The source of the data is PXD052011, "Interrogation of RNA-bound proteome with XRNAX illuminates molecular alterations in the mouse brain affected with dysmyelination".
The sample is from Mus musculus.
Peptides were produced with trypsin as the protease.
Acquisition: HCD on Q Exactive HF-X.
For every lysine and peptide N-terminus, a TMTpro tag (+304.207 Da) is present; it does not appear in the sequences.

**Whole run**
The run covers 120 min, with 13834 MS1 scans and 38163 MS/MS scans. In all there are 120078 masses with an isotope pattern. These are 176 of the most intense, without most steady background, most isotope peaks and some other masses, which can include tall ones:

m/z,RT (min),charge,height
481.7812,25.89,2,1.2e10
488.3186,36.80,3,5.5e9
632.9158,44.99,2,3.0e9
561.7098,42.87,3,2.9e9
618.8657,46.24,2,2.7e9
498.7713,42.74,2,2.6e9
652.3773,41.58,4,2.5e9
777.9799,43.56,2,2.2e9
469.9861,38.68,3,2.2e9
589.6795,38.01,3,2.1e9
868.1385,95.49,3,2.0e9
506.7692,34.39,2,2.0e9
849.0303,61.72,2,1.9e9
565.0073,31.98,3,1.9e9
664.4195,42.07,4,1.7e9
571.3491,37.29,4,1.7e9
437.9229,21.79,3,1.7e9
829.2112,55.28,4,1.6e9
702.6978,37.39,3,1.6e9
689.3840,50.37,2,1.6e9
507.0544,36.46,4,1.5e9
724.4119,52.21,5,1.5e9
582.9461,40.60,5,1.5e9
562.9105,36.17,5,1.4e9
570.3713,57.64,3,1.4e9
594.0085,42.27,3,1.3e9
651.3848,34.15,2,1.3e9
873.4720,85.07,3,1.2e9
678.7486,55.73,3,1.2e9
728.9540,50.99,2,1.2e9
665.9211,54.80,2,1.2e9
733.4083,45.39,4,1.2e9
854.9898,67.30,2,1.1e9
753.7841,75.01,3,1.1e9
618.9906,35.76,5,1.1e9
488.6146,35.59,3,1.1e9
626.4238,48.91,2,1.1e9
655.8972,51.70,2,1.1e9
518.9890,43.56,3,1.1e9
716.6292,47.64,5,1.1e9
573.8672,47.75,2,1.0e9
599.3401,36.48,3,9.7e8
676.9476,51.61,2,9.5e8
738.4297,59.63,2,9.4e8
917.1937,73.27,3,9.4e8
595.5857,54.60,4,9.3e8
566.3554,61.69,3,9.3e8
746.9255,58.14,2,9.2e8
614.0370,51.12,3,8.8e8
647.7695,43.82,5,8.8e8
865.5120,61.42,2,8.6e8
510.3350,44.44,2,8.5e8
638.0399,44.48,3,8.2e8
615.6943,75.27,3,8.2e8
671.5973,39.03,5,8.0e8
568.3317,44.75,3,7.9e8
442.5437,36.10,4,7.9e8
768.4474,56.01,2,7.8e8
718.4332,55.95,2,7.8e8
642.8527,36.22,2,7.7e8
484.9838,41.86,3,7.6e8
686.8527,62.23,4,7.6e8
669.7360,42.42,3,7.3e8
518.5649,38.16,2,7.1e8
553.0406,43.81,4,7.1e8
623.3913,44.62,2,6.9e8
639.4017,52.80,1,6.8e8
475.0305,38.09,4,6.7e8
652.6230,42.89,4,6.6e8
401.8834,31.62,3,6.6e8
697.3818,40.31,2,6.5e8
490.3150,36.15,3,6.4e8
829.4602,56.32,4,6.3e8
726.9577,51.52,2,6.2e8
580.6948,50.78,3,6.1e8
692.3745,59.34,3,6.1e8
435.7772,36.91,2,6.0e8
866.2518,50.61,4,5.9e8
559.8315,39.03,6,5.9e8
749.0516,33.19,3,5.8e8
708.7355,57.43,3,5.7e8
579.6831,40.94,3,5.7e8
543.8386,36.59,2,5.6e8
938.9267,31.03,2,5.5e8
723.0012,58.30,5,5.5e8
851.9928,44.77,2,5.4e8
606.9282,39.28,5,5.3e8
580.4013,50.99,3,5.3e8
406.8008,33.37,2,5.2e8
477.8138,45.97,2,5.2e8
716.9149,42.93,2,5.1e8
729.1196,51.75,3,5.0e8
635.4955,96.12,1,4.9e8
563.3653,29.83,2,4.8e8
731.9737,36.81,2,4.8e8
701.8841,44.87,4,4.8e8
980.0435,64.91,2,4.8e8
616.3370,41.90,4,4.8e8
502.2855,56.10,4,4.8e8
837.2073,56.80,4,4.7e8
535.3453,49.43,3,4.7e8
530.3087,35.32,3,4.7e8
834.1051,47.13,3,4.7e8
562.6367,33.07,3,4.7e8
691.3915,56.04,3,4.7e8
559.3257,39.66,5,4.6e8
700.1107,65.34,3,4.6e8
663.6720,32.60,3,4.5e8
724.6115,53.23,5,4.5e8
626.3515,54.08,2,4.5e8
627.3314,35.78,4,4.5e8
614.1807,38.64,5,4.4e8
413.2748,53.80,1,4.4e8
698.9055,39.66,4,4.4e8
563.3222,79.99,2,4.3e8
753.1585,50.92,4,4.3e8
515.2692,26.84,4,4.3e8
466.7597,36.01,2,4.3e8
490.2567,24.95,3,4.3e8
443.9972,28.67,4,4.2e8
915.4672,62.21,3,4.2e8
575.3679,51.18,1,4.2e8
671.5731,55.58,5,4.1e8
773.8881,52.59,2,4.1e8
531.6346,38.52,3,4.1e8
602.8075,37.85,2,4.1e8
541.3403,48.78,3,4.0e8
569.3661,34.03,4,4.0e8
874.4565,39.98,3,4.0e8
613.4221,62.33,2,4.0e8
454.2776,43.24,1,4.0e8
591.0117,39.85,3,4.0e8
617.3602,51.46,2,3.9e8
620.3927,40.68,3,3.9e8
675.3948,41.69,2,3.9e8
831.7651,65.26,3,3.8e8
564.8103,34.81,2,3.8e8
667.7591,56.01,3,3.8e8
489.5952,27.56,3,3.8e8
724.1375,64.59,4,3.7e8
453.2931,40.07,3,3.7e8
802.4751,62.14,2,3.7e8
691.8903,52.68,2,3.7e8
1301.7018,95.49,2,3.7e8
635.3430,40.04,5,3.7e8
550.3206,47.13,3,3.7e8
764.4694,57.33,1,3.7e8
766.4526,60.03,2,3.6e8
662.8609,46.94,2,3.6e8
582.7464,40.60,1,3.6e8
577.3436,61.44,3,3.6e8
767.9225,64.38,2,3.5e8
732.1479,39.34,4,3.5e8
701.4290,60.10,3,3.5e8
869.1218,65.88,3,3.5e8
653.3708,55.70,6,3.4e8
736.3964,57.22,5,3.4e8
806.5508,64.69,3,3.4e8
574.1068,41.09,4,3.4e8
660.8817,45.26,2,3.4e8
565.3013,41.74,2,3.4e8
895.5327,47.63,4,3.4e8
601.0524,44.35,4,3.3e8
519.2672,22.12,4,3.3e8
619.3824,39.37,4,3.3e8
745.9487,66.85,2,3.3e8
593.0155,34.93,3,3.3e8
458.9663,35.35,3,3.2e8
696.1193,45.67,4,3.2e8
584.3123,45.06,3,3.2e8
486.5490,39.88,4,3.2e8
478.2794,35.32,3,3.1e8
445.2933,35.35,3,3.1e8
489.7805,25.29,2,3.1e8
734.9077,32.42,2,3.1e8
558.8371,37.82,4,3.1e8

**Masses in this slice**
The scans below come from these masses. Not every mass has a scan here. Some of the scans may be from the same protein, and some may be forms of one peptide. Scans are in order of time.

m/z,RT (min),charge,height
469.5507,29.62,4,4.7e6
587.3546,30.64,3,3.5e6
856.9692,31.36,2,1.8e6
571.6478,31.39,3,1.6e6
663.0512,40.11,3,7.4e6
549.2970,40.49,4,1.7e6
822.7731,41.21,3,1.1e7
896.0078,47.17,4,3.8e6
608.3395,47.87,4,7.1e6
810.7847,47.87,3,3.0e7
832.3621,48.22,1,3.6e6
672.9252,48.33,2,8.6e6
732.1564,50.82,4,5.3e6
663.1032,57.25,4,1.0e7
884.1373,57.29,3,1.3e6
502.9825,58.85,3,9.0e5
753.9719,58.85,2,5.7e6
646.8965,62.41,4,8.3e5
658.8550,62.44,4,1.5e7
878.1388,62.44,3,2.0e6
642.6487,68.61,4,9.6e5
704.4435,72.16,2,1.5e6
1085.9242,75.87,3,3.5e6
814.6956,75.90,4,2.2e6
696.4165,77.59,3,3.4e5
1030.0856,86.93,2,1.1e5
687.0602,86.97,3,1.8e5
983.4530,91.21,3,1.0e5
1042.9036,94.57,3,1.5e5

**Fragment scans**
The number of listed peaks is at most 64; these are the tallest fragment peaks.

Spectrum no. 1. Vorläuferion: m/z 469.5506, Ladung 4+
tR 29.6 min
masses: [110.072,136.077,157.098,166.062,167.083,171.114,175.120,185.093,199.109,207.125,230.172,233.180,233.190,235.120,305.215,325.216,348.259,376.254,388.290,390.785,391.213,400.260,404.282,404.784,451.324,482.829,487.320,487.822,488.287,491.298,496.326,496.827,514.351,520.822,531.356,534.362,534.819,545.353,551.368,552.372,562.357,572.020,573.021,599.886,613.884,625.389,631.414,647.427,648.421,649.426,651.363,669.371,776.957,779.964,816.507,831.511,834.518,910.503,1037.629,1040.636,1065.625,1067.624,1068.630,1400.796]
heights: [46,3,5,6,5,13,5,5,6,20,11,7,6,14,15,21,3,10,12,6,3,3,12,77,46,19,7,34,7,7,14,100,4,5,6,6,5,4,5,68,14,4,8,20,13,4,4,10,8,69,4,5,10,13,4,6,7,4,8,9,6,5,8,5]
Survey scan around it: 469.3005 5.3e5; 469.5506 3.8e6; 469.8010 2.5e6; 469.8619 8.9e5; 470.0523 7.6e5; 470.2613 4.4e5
Match: AKPSPHPTK
Est. probability: 0.99
Protein: Protein kinase C binding protein 1 (Zmynd8, Q80Y82)
Fragment assignments:
496.827  b4(2+)
404.784  b2(2+)
649.426  y3
552.372  y2
110.072  immonium H
451.324  y1
487.822  b4-H2O(2+)
325.216  y3(2+)
207.125  int(PH-CO)
305.215  tag ion
235.120  int(PH)
613.884  b6(2+)
171.114  int(PT-CO)
376.254  b1
199.109  int(PT)
534.362  y2-H2O
157.098  int(PS-CO)
185.093  int(PS)
167.083  int(PS-H2O)
1067.624  y7
631.414  y3-H2O
545.353  b5(2+)
348.259  a1

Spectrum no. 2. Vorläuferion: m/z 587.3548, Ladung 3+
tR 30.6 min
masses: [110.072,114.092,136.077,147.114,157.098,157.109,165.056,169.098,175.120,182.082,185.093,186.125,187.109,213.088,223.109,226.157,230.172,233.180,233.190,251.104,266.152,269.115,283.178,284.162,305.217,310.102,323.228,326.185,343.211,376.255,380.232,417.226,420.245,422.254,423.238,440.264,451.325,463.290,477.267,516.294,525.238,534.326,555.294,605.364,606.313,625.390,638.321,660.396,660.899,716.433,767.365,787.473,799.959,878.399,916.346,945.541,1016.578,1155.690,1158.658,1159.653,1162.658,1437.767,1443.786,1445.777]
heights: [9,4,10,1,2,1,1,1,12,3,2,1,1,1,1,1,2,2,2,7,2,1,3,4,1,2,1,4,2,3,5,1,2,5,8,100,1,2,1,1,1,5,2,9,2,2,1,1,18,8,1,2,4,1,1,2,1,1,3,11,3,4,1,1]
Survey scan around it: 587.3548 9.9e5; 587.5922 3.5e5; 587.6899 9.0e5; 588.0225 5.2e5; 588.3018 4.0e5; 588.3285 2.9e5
Match: ASAAPAKDPPAR
Est. probability: 0.99
Protein: Treacle protein (Tcof1, O08784)
Fragment assignments:
440.264  y4
660.899  b8(2+)
175.120  y1
605.364  b4
423.238  y4-NH3
716.433  int(PAKD)
422.254  y4-H2O
534.326  b3
326.185  y3-NH3
376.255  b1
343.211  y3
463.290  b2
555.294  y5
185.093  int(DP-CO)
266.152  int(PPA)
169.098  int(AP)
1155.690  y8
305.217  tag ion
157.109  y1-H2O
213.088  int(DP)

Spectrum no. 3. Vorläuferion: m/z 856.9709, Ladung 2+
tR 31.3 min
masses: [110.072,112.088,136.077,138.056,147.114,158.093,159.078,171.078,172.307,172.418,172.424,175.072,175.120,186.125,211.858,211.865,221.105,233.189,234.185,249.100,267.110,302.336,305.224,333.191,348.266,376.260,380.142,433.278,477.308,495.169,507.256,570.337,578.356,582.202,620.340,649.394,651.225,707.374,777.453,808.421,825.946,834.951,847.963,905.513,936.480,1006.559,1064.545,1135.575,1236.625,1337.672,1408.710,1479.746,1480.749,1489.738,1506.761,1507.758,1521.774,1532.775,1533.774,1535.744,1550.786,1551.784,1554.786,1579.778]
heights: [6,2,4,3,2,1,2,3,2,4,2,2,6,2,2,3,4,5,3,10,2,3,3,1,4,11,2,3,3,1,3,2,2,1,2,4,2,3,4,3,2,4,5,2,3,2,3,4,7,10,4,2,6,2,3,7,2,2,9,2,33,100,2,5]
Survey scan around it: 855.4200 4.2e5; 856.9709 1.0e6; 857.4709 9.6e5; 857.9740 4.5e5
Match: ATTAQQTSLSSGTR
Est. probability: 0.99
Protein: SURP and G-patch domain-containing protein 2 (Sugp2, Q8CH09)
Fragment assignments:
376.260  b1
1337.672  y13
1236.625  y12
175.120  y1
847.963  prec-H2O(2+)
1135.575  y11
649.394  b4
777.453  b5
1064.545  y10
477.308  b2
507.256  y5
707.374  y7
808.421  y8
936.480  y9
578.356  b3
620.340  y6
905.513  b6
112.088  immonium R-NH3
1521.774  b13-NH3
1006.559  b7
158.093  y1-NH3
333.191  y3

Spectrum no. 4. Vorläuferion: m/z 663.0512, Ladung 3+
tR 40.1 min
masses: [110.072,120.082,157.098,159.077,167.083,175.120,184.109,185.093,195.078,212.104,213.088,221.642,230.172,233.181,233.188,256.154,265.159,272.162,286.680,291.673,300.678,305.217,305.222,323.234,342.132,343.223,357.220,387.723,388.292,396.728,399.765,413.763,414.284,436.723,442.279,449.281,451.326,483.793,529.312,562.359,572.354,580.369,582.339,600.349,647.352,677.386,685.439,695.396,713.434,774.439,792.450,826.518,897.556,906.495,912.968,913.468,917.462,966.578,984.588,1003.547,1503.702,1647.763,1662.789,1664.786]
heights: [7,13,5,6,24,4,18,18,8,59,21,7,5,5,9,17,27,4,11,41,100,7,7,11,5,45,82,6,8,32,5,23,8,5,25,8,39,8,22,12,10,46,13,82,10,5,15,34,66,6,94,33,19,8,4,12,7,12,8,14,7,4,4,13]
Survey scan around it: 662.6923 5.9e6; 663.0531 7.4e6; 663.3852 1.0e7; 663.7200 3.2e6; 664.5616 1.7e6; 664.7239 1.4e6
Match: HSAILASPNPDEK
Est. probability: 0.99
Protein: Syntaxin-1A (Stx1a, O35526)
Fragment assignments:
300.678  b3(2+)
792.450  y4
357.220  b4(2+)
600.349  b3
713.434  b4
212.104  int(PN)
580.369  y2
291.673  b3-H2O(2+)
451.326  y1
695.396  y3
826.518  b5
396.728  y4(2+)
265.159  b2(2+)
442.279  b1
167.083  int(SP-H2O)
413.763  b5(2+)
529.312  b2
213.088  int(PD)
897.556  b6
185.093  int(SP)
184.109  int(PN-CO)
256.154  b2-H2O(2+)
685.439  a4
1003.547  y6
582.339  b3-H2O
562.359  y2-H2O
966.578  b7-H2O
572.354  a3
414.284  a1
449.281  b6(2+)
984.588  b7
906.495  y5
483.793  b7-H2O(2+)
110.072  immonium H
221.642  b1(2+)
305.217  tag ion
774.439  y4-H2O
387.723  y4-H2O(2+)
159.077  int(SA)
342.132  int(PDE)
677.386  y3-H2O
157.098  int(SP-CO)
272.162  int(SAI)

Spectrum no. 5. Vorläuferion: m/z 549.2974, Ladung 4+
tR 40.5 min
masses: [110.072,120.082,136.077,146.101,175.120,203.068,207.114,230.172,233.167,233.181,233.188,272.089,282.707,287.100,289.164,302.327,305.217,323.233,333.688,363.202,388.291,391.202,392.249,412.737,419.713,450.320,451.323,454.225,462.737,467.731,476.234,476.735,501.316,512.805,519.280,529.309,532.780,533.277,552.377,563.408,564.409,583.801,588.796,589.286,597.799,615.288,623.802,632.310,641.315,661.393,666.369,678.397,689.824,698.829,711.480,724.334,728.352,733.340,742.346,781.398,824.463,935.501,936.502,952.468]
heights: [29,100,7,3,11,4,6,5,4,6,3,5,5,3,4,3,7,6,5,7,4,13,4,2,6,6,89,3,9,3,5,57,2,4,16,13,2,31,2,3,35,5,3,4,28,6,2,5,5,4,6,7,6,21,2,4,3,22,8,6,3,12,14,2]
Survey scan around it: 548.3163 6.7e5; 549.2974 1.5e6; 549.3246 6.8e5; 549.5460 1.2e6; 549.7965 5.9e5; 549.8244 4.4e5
Match: SHHDGNLESDSFLK
Est. probability: 0.99
Protein: Protein SON (Son, Q9QX47)
Fragment assignments:
120.082  immonium F
451.323  y1
476.735  b6(2+)
564.409  y2
533.277  b7(2+)
110.072  immonium H
597.799  b8(2+)
733.340  b11-H2O(2+)
698.829  b10(2+)
391.202  b4(2+)
529.309  b2
742.346  b11(2+)
305.217  tag ion
666.369  b3
689.824  b10-H2O(2+)
781.398  b4
419.713  b5(2+)
641.315  b9(2+)
632.310  b9-H2O(2+)
282.707  y2(2+)
333.688  b3(2+)
589.286  b8-NH3(2+)
392.249  b1
203.068  int(SD)
287.100  int(DGN)
588.796  b8-H2O(2+)
467.731  b6-H2O(2+)
952.468  b6
501.316  a2
711.480  y3

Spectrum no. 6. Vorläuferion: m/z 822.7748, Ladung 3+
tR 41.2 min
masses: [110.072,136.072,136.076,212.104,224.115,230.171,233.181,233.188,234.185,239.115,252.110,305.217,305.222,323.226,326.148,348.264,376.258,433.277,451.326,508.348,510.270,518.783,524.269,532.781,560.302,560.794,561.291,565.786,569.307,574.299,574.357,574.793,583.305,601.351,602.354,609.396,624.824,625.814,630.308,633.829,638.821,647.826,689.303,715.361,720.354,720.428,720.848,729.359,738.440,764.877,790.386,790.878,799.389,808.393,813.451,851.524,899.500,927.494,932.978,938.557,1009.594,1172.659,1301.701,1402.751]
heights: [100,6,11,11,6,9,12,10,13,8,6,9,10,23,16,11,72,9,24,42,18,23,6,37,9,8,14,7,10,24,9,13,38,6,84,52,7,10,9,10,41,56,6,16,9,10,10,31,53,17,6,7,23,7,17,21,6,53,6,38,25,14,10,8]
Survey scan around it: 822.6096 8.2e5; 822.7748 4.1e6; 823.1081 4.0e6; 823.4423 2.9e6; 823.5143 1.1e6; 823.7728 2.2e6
Match: APEPNNHTEYASIETGK
Est. probability: 0.99
Protein: Tyrosine-protein phosphatase non-receptor type substrate 1 (Sirpa, P97797)
Fragment assignments:
110.072  immonium H
602.354  b3
376.258  b1
647.826  b9(2+)
738.440  y4
927.494  b6
609.396  y3
508.348  y2
638.821  b9-H2O(2+)
938.557  y6
583.305  b8(2+)
532.781  b7(2+)
729.359  b10(2+)
1009.594  y7
574.299  b8-H2O(2+)
451.326  y1
799.389  b12-H2O(2+)
851.524  y5
813.451  b5
764.877  b11(2+)
326.148  int(PNN)
1172.659  y8
574.793  b8-NH3(2+)
212.104  int(PN)
136.076  immonium Y
720.428  y4-H2O
720.848  b10-NH3(2+)
1301.701  y9
305.217  tag ion
720.354  b10-H2O(2+)
574.357  a3
239.115  int(HT)
1402.751  y10
808.393  b12(2+)
224.115  int(NH-CO)
252.110  int(NH)
524.269  b7-NH3(2+)
899.500  a6
932.978  y14(2+)
689.303  int(PEPNNH)

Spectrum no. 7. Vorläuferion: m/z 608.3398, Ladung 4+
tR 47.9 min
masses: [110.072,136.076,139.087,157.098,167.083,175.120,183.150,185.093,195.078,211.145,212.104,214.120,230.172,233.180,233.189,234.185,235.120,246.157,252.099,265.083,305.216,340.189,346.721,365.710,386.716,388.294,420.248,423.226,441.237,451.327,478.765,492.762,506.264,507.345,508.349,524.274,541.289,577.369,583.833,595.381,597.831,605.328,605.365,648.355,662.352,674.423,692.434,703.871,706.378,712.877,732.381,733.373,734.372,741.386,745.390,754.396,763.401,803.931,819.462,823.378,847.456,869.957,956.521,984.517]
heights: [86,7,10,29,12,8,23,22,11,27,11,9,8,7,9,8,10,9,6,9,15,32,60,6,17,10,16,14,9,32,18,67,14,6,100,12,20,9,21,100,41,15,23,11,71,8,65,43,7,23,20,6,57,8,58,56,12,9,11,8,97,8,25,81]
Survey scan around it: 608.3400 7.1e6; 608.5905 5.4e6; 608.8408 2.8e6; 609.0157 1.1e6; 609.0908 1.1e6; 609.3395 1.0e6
Match: DGQELHPLETTVNPSGK
Est. probability: 0.99
Protein: Tyrosine-protein phosphatase non-receptor type substrate 1 (Sirpa, P97797)
Fragment assignments:
508.349  y2
595.381  y3
847.456  b5
110.072  immonium H
984.517  b6
662.352  b9(2+)
492.762  b6(2+)
692.434  y4
346.721  y4(2+)
734.372  b4
754.396  b11-H2O(2+)
703.871  b10-H2O(2+)
597.831  b8(2+)
340.189  int(PLE)
451.327  y1
157.098  int(PS-CO)
211.145  int(PL)
956.521  a6
183.150  int(PL-CO)
712.877  b10(2+)
185.093  int(PS)
541.289  b7(2+)
420.248  b1
605.328  b3
305.216  tag ion
167.083  int(PS-H2O)
763.401  b11(2+)
212.104  int(NP)
819.462  a5
235.120  int(HP)
803.931  b12-H2O(2+)
214.120  int(VN)
441.237  int(PLET)
577.369  y3-H2O
674.423  y4-H2O
869.957  b13(2+)
706.378  a4

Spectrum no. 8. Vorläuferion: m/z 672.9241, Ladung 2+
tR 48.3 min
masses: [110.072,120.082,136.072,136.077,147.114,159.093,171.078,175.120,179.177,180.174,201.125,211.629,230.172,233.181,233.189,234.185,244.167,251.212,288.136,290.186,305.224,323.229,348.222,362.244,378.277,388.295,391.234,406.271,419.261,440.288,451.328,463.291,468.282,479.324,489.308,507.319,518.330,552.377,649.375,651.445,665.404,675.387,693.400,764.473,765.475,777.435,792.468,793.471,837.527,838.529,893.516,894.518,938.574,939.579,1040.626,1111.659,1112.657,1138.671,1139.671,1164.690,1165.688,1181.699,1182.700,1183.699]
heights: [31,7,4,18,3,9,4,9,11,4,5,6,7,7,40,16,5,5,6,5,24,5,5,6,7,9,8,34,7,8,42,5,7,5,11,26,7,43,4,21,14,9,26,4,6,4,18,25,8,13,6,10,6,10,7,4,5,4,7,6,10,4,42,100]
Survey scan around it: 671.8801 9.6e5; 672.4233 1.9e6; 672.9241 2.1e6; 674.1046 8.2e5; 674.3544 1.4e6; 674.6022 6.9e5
Match: unidentified

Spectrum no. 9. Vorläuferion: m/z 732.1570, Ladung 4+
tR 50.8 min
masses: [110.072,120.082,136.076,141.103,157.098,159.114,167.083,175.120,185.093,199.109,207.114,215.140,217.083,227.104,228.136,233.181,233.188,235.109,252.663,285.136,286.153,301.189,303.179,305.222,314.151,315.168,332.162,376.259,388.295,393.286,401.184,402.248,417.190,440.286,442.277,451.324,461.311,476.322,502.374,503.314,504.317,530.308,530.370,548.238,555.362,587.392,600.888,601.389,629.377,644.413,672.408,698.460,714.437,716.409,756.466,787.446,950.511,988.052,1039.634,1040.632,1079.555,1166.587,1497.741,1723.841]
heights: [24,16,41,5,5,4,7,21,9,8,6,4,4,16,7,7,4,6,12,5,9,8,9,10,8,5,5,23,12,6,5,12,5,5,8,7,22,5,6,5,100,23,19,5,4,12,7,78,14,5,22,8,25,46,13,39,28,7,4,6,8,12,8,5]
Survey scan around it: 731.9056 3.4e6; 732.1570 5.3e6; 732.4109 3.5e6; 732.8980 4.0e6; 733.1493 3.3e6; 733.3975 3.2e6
Match: AQPAPKPEPSFSEYASVQVQR selected as M+1
Est. probability: 0.99
Protein: Tyrosine-protein phosphatase non-receptor type substrate 1 (Sirpa, P97797)
Fragment assignments:
504.317  b2
601.389  b6(2+)
716.409  y6
136.076  immonium Y
787.446  y7
950.511  y8
714.437  b8(2+)
530.308  y4
672.408  b4
175.120  y1
530.370  int(PK)
227.104  int(PE)
120.082  immonium F
629.377  y5
756.466  int(PKPE)
1166.587  y10
402.248  y3
185.093  int(PS)
303.179  y2
286.153  y2-NH3
698.460  int(PAPK)
1497.741  y13
199.109  int(PE-CO)
1079.555  y9
314.151  int(PSF-H2O)
167.083  int(PS-H2O)
228.136  int(VQ)
988.052  b13(2+)
207.114  int(SF-CO)
502.374  int(PK-CO)
235.109  int(SF)
1723.841  y15
476.322  a2
548.238  int(PSFSE)
157.098  int(PS-CO)
644.413  a4
315.168  int(SVQ)
332.162  int(PSF)
217.083  int(SE)

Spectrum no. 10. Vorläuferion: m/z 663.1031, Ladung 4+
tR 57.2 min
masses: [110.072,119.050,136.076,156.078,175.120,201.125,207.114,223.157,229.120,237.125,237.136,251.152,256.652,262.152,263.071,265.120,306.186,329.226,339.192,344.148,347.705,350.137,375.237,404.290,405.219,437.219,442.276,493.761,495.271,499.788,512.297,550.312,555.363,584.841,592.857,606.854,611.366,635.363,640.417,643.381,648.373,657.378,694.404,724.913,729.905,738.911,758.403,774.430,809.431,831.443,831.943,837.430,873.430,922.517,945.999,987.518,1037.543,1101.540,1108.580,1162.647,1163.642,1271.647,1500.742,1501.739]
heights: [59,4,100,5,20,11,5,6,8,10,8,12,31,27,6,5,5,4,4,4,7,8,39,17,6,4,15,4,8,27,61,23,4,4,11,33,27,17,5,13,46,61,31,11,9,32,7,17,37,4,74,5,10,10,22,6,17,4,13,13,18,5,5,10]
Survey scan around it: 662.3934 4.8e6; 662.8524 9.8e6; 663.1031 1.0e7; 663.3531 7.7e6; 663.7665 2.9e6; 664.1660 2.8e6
Match: VPRPEDTLTYADLDM(ox)VHLSR selected as M+1
Est. probability: 0.99
Protein: Tyrosine-protein phosphatase non-receptor type substrate 1 (Sirpa, P97797)
Fragment assignments:
136.076  immonium Y
831.943  b12(2+)
512.297  y4
657.378  b9(2+)
110.072  immonium H
648.373  b9-H2O(2+)
375.237  y3
809.431  y7-CH4SO
606.854  b8(2+)
738.911  b10(2+)
256.652  y4(2+)
694.404  y6-CH4SO
611.366  y5
262.152  y2
499.788  b6(2+)
550.312  b7(2+)
945.999  b14(2+)
175.120  y1
1037.543  y9-CH4SO
774.430  b11(2+)
404.290  b1
442.276  b5(2+)
1108.580  y10-CH4SO
251.152  int(HL)
201.125  int(LS)
922.517  y8-CH4SO
237.125  int(TY-CO)
873.430  y7
729.905  b10-H2O(2+)
350.137  int(YAD)
229.120  int(DL)
495.271  y4-NH3
237.136  int(VH)
758.403  y6
223.157  int(HL-CO)
405.219  y7-CH4SO(2+)
263.071  int(DM(ox))
640.417  b3-NH3
265.120  int(TY)
306.186  y5(2+)
1271.647  y11-CH4SO
493.761  y8(2+)
344.148  int(DLD)
437.219  y7(2+)
1101.540  y9
329.226  b3(2+)

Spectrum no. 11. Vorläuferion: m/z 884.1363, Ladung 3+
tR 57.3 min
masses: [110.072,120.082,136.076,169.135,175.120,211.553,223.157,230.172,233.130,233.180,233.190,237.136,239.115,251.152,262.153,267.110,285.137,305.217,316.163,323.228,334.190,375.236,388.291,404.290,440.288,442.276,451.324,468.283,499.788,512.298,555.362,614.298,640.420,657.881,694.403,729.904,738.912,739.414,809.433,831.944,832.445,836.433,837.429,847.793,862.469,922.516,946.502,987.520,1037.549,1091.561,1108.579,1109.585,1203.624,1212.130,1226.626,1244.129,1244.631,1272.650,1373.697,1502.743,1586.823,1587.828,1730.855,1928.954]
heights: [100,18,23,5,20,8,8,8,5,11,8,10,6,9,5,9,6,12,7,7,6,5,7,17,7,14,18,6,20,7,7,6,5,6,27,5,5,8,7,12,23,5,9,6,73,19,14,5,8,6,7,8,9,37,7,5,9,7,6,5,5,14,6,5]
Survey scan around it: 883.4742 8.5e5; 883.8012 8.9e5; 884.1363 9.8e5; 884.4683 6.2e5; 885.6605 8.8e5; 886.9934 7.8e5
Match: VPRPEDTLTYADLDM(ox)VHLSR selected as M+2
Est. probability: 0.90
Protein: Tyrosine-protein phosphatase non-receptor type substrate 1 (Sirpa, P97797)
Fragment assignments:
110.072  immonium H
694.403  y6-CH4SO
832.445  b12(2+) iso1
136.076  immonium Y
499.788  b6(2+)
175.120  y1
922.516  y8-CH4SO
404.290  b1
1587.828  y14-CH4SO iso1
442.276  b5(2+)
305.217  tag ion
831.944  b12(2+)
1109.585  y10-CH4SO iso1
739.414  b10(2+) iso1
1037.549  y9-CH4SO
512.298  y4
809.433  y7-CH4SO
1108.579  y10-CH4SO
375.236  y3
262.153  y2
1586.823  y14-CH4SO
738.912  b10(2+)
640.420  b3-NH3
729.904  b10-H2O(2+)

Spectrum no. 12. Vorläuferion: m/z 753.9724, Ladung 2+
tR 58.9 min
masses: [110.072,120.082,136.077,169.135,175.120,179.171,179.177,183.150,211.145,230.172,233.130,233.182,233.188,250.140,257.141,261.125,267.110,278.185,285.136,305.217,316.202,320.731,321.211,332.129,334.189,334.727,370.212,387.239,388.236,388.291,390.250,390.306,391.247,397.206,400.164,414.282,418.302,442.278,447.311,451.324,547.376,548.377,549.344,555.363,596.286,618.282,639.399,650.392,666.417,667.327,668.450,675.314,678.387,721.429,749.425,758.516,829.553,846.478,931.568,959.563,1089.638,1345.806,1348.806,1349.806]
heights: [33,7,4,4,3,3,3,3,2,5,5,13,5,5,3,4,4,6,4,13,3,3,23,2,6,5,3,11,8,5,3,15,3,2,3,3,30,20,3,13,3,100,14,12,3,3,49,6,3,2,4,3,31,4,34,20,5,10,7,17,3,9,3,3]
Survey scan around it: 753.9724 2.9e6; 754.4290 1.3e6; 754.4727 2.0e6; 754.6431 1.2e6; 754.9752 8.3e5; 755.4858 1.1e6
Match: IMEAPIPK
Est. probability: 0.99
Protein: High mobility group nucleosome-binding domain-containing protein 5 (Hmgn5, Q9JL35)
Fragment assignments:
548.377  y2
749.425  b4
678.387  b3
418.302  b1
758.516  y4
959.563  b6
390.306  a1
549.344  b2
305.217  tag ion
451.324  y1
846.478  b5
931.568  a6
650.392  a3
829.553  y5
721.429  a4
1089.638  y7
183.150  int(PI-CO)
332.129  int(MEA)
211.145  int(PI)

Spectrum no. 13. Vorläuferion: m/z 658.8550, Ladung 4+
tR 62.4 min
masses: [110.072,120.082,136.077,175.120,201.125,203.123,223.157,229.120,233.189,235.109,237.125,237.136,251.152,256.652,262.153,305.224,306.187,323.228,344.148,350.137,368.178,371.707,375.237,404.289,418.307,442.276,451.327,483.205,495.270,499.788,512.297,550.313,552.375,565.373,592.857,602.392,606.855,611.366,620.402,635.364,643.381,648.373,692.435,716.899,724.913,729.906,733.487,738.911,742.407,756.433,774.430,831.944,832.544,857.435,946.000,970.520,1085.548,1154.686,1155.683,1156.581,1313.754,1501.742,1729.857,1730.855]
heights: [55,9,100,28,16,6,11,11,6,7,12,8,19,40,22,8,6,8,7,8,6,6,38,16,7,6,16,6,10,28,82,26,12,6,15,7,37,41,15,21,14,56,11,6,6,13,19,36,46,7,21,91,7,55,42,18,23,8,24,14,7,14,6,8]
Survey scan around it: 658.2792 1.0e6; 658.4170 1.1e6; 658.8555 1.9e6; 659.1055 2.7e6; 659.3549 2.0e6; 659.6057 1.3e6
Match: VPRPEDTLTYADLDMVHLSR
Est. probability: 0.99
Protein: Tyrosine-protein phosphatase non-receptor type substrate 1 (Sirpa, P97797)
Fragment assignments:
136.077  immonium Y
831.944  b12(2+)
512.297  y4
648.373  b9-H2O(2+)
857.435  y7
110.072  immonium H
742.407  y6
946.000  b14(2+)
611.366  y5
256.652  y4(2+)
375.237  y3
606.855  b8(2+)
738.911  b10(2+)
175.120  y1
499.788  b6(2+)
550.313  b7(2+)
1085.548  y9
262.153  y2
774.430  b11(2+)
251.152  int(HL)
970.520  y8
404.289  b1
201.125  int(LS)
1156.581  y10
729.906  b10-H2O(2+)
229.120  int(DL)
223.157  int(HL-CO)
495.270  y4-NH3
350.137  int(YAD)
237.136  int(VH)
1313.754  b9
344.148  int(DLD)
235.109  int(YA)
371.707  y6(2+)
306.187  y5(2+)
483.205  int(DMVH)
442.276  b5(2+)
368.178  int(MVH)

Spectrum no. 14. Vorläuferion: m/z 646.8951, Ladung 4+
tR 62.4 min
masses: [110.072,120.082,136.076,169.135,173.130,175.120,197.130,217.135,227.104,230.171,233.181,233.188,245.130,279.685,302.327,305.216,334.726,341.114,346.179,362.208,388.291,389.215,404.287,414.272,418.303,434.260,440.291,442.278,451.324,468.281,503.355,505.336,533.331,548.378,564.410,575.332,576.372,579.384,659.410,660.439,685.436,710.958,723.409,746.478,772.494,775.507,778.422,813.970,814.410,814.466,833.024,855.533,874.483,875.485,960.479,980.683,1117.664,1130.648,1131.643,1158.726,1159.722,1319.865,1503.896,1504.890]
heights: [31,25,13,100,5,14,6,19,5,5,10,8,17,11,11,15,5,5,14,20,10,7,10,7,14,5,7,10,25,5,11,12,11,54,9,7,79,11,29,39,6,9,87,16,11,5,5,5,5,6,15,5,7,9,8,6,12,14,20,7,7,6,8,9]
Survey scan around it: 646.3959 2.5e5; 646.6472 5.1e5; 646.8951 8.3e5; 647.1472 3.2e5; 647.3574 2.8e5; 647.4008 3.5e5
Match: LSAM(ox)PVPFTPELKPK selected as M+1
Est. probability: 0.99
Protein: High mobility group nucleosome-binding domain-containing protein 5 (Hmgn5, Q9JL35)
Fragment assignments:
723.409  b4
576.372  b3
548.378  y2
660.439  y6(2+)
659.410  b4-CH4SO
120.082  immonium F
451.324  y1
833.024  y9(2+)
305.216  tag ion
346.179  int(PFT)
418.303  b1
505.336  b2
772.494  int(PELK)
710.958  y7(2+)
1319.865  y6
980.683  y3
855.533  b6-CH4SO

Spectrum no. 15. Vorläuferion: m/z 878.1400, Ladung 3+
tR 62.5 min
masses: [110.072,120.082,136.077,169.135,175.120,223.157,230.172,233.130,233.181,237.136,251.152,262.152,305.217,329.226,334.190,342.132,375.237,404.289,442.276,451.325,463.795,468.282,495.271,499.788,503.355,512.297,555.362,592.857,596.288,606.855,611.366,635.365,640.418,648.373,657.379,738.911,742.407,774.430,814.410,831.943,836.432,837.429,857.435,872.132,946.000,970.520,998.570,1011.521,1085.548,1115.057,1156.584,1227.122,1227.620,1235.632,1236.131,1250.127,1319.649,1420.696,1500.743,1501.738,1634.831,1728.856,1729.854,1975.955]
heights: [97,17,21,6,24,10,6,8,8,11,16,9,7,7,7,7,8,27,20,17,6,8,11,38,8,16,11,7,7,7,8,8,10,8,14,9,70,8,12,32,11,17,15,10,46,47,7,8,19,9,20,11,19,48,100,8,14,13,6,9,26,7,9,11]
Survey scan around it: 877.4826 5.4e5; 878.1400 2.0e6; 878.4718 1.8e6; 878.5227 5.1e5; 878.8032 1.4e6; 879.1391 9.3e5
The same neutral mass as scan 13, in a different charge state and at about the same time. Shared peaks include that scan's y3, y4, y5, y6, y7, y8, y9 and y10.
Match: VPRPEDTLTYADLDMVHLSR
Est. probability: 0.99
Protein: Tyrosine-protein phosphatase non-receptor type substrate 1 (Sirpa, P97797)
Fragment assignments:
110.072  immonium H
742.407  y6
970.520  y8
946.000  b14(2+)
499.788  b6(2+)
831.943  b12(2+)
404.289  b1
1634.831  y14
175.120  y1
136.077  immonium Y
1156.584  y10
442.276  b5(2+)
1085.548  y9
512.297  y4
251.152  int(HL)
857.435  y7
657.379  b9(2+)
1319.649  y11
1420.696  y12
237.136  int(VH)
495.271  y4-NH3
1975.955  y17
872.132  prec-H2O(3+)
640.418  b3-NH3
223.157  int(HL-CO)
262.152  y2
1115.057  y19(2+)
738.911  b10(2+)
774.430  b11(2+)
375.237  y3
1011.521  b15(2+)
648.373  b9-H2O(2+)
611.366  y5
305.217  tag ion
329.226  b3(2+)
342.132  int(PED)
606.855  b8(2+)
998.570  b6

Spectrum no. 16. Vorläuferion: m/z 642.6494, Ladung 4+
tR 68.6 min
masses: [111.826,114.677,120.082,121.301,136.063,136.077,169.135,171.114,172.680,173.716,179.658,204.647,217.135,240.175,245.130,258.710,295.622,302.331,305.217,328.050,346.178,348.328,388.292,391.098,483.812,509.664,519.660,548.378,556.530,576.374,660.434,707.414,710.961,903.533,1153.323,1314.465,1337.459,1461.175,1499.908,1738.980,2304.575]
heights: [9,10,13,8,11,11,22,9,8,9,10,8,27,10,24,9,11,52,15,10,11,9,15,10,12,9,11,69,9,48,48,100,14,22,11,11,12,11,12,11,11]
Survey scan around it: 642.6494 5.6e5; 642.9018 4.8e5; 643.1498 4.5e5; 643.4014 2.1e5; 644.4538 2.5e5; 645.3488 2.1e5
Match: LSAMPVPFTPELKPK
Est. probability: 0.90
Protein: High mobility group nucleosome-binding domain-containing protein 5 (Hmgn5, Q9JL35)
Fragment assignments:
707.414  b4
548.378  y2
660.434  y6(2+)
576.374  b3
217.135  int(PF-CO)
245.130  int(PF)
903.533  b6
305.217  tag ion
710.961  y7(2+)
120.082  immonium F
346.178  int(PFT)

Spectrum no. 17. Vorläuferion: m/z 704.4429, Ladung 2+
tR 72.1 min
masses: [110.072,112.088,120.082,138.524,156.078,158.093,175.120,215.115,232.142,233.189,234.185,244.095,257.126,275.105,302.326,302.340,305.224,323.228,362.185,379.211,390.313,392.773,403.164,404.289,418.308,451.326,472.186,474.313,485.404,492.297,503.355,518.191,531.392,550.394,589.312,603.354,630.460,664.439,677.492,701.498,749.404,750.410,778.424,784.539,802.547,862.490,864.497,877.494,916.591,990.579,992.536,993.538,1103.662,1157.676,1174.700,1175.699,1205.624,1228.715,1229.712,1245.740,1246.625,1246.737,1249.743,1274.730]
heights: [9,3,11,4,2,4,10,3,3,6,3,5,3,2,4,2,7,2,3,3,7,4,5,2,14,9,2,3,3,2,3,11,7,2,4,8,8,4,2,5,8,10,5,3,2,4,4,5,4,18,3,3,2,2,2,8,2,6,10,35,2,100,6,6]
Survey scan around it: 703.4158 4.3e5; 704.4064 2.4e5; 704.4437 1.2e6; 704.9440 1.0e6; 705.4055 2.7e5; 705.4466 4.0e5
Match: ILVATNLFGR
Est. probability: 0.99
Protein: ATP-dependent RNA helicase DDX39A (Ddx39a, Q8VDW0) (or a close relative)
Fragment assignments:
990.579  y9
418.308  b1
120.082  immonium F
175.120  y1
630.460  b3
390.313  a1
531.392  b2
877.494  y8
778.424  y7
701.498  b4
916.591  b6
589.312  y5-NH3
158.093  y1-NH3
112.088  immonium R-NH3
232.142  y2
215.115  y2-NH3
379.211  y3
784.539  b5-H2O
362.185  y3-NH3
802.547  b5
492.297  y4

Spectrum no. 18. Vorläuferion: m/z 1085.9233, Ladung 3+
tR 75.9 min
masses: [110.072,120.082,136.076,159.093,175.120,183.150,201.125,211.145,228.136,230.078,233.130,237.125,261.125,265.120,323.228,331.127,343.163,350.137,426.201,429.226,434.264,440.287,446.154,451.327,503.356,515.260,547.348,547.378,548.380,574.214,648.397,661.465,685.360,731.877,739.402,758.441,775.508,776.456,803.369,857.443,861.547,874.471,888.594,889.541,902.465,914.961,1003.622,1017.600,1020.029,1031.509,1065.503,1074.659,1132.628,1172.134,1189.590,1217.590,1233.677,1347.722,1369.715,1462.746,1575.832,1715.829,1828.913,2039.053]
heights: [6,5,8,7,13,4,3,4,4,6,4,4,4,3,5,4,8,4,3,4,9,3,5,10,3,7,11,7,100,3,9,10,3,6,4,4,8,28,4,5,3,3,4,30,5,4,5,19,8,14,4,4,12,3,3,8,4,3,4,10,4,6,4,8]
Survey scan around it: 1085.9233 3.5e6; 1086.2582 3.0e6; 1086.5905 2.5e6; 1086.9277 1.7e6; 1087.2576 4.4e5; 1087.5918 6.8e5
Match: EITQIQDTNDINDITYADLNLPK
Est. probability: 0.99
Protein: a variant or close relative of Tyrosine-protein phosphatase non-receptor type substrate 1 (Sirpa, P97797)
Fragment assignments:
548.380  y2
889.541  b5
776.456  b4
1017.600  b6
1132.628  b7
547.348  b2
451.327  y1
1462.746  b10
661.465  y3
434.264  b1
648.397  b3
775.508  y4
343.163  int(NDI)
136.076  immonium Y
230.078  int(ND)
1003.622  y6
446.154  int(DTND)
183.150  int(LP-CO)
888.594  y5
1233.677  b8
237.125  int(TY-CO)
1074.659  y7
228.136  int(IN)
1575.832  b11
331.127  int(DTN)
350.137  int(YAD)
211.145  int(LP)
758.441  b4-H2O
265.120  int(TY)
1347.722  b9
861.547  a5

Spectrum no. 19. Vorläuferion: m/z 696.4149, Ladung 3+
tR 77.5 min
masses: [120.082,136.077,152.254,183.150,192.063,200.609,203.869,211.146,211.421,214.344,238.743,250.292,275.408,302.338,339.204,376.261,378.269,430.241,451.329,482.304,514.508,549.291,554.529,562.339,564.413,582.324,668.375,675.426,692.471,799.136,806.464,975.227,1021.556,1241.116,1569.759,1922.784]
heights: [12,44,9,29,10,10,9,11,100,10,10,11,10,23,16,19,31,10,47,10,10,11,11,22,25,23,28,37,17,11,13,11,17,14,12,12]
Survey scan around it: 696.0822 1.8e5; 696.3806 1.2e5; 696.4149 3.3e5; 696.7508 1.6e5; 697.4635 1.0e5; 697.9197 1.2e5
Match: AWLMASGYPLQLK selected as M+1
Est. probability: 0.99
Protein: SURP and G-patch domain-containing protein 2 (Sugp2, Q8CH09)
Fragment assignments:
451.329  y1
136.077  immonium Y
675.426  b3
564.413  y2
562.339  b2
376.261  b1
1021.556  b7
692.471  y3
806.464  b4

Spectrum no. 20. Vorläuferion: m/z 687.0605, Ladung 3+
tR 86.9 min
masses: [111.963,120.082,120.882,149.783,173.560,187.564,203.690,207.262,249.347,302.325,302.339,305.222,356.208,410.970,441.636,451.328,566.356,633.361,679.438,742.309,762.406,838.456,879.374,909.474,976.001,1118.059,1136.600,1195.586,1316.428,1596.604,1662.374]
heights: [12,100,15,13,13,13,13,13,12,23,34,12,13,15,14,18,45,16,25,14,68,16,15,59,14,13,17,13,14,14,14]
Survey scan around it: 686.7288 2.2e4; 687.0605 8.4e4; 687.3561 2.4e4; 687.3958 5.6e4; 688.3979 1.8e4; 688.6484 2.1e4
Match: VDNEFLNMLLDK
Est. probability: 0.95
Protein: SURP and G-patch domain-containing protein 2 (Sugp2, Q8CH09)
Fragment assignments:
120.082  immonium F
762.406  b4
909.474  b5
566.356  y2
679.438  y3
451.328  y1
1136.600  b7
633.361  b3

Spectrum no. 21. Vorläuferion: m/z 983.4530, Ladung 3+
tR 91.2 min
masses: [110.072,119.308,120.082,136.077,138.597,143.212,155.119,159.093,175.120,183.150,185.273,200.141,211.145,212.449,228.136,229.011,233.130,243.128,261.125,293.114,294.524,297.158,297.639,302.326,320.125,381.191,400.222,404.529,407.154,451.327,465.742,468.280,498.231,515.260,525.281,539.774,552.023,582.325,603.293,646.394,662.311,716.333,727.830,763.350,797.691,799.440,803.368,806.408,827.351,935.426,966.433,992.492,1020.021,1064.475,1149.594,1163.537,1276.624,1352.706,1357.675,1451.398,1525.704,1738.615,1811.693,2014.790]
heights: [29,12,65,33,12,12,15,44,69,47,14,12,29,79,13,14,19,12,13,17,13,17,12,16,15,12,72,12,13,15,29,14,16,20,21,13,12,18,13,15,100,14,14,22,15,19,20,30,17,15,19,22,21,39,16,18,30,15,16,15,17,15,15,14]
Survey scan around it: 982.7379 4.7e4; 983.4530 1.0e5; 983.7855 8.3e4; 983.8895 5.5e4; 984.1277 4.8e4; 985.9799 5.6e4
Match: ELHDMFMDMAM(ox)LVESQGEMIDR
Est. probability: 0.90
Protein: Syntaxin-1A (Stx1a, O35526)
Fragment assignments:
662.311  b8(2+)
400.222  b4(2+)
175.120  y1
120.082  immonium F
1064.475  y9
1276.624  y11
110.072  immonium H
465.742  b5(2+)
763.350  b10(2+)
799.440  b4
1163.537  y10
1525.704  b10
935.426  y8
727.830  b9(2+)

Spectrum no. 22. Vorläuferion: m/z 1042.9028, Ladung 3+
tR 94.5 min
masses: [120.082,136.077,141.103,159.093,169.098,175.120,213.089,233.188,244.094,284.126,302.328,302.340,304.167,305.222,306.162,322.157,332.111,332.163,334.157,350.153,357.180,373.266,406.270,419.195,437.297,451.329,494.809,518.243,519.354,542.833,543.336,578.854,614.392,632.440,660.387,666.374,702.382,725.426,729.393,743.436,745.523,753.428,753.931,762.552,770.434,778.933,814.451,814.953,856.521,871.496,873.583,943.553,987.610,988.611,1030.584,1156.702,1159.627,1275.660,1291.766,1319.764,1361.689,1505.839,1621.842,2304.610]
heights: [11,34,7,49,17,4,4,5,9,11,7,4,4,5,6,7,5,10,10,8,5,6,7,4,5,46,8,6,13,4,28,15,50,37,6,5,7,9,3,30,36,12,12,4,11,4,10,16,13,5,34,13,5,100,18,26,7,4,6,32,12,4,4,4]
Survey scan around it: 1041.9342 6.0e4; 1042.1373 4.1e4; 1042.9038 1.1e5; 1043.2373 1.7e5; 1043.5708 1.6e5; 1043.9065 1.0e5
Match: TLLLQDPAYWFLSDESSLEYK
Est. probability: 0.99
Protein: SURP and G-patch domain-containing protein 2 (Sugp2, Q8CH09)
Fragment assignments:
988.611  b6
614.392  y2
159.093  immonium W
451.329  y1
632.440  b3
745.523  b4
873.583  b5
136.077  immonium Y
1319.764  b9
743.436  y3
1156.702  b8
1030.584  y6
169.098  int(PA)
856.521  y4
519.354  b2
943.553  y5
1361.689  y9
120.082  immonium F
284.126  int(DPA)
334.157  int(WF)
332.163  int(PAY)
244.094  int(QD)
725.426  y3-H2O
350.153  int(YW)
141.103  int(PA-CO)
406.270  b1
322.157  int(YW-CO)
1159.627  y7
306.162  int(WF-CO)
1291.766  a9
518.243  int(PAYW)
357.180  int(LQD)
332.111  int(SDE)
1505.839  b10
1621.842  y11
213.089  int(DP)

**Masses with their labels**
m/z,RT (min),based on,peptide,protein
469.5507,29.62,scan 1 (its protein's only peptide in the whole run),AKPSPHPTK,Zmynd8 (rests on one peptide)
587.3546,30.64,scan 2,ASAAPAKDPPAR,Tcof1
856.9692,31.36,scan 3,ATTAQQTSLSSGTR,Sugp2
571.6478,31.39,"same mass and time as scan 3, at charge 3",ATTAQQTSLSSGTR,Sugp2
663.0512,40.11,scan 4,HSAILASPNPDEK,Stx1a
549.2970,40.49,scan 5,SHHDGNLESDSFLK,Son
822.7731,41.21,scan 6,APEPNNHTEYASIETGK,Sirpa
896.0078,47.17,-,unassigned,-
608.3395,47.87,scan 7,DGQELHPLETTVNPSGK,Sirpa
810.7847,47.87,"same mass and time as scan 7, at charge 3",DGQELHPLETTVNPSGK,Sirpa
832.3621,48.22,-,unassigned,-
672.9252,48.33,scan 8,unassigned,-
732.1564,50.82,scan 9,AQPAPKPEPSFSEYASVQVQR selected as M+1,Sirpa
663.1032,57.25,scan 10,VPRPEDTLTYADLDM(ox)VHLSR selected as M+1,Sirpa
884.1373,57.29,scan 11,VPRPEDTLTYADLDM(ox)VHLSR selected as M+2,Sirpa
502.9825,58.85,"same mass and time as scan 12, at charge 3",IMEAPIPK,Hmgn5
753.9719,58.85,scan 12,IMEAPIPK,Hmgn5
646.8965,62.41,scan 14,LSAM(ox)PVPFTPELKPK selected as M+1,Hmgn5
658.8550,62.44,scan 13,VPRPEDTLTYADLDMVHLSR,Sirpa
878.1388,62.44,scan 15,VPRPEDTLTYADLDMVHLSR,Sirpa
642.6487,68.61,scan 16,LSAMPVPFTPELKPK,Hmgn5
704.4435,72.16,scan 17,ILVATNLFGR,Ddx39a (or a close relative)
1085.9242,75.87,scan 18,EITQIQDTNDINDITYADLNLPK,a variant or close relative of Sirpa
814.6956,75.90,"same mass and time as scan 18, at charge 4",EITQIQDTNDINDITYADLNLPK,a variant or close relative of Sirpa
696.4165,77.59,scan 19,AWLMASGYPLQLK selected as M+1,Sugp2
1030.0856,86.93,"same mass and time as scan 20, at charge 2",VDNEFLNMLLDK,Sugp2
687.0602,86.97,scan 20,VDNEFLNMLLDK,Sugp2
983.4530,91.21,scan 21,ELHDMFMDMAM(ox)LVESQGEMIDR,Stx1a
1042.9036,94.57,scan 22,TLLLQDPAYWFLSDESSLEYK,Sugp2

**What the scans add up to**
- Scans 3, 19, 20 and 22: 4 peptides of SURP and G-patch domain-containing protein 2 (Sugp2, Q8CH09). These scans cover residues 388-399, 523-535, 591-611 and 679-692 of its 1067 residues.
- Scans 4 and 21: 2 peptides of Syntaxin-1A (Stx1a, O35526). These scans cover residues 58-70 and 211-232 of its 288 residues.
- Scans 6, 7, 9, 10, 11, 13, 15 and 18: 5 peptides of Tyrosine-protein phosphatase non-receptor type substrate 1 (Sirpa, P97797) or of its close relatives.
- Scans 12, 14 and 16: 2 peptides of High mobility group nucleosome-binding domain-containing protein 5 (Hmgn5, Q9JL35). These scans cover residues 21-35 and 84-91 of its 406 residues.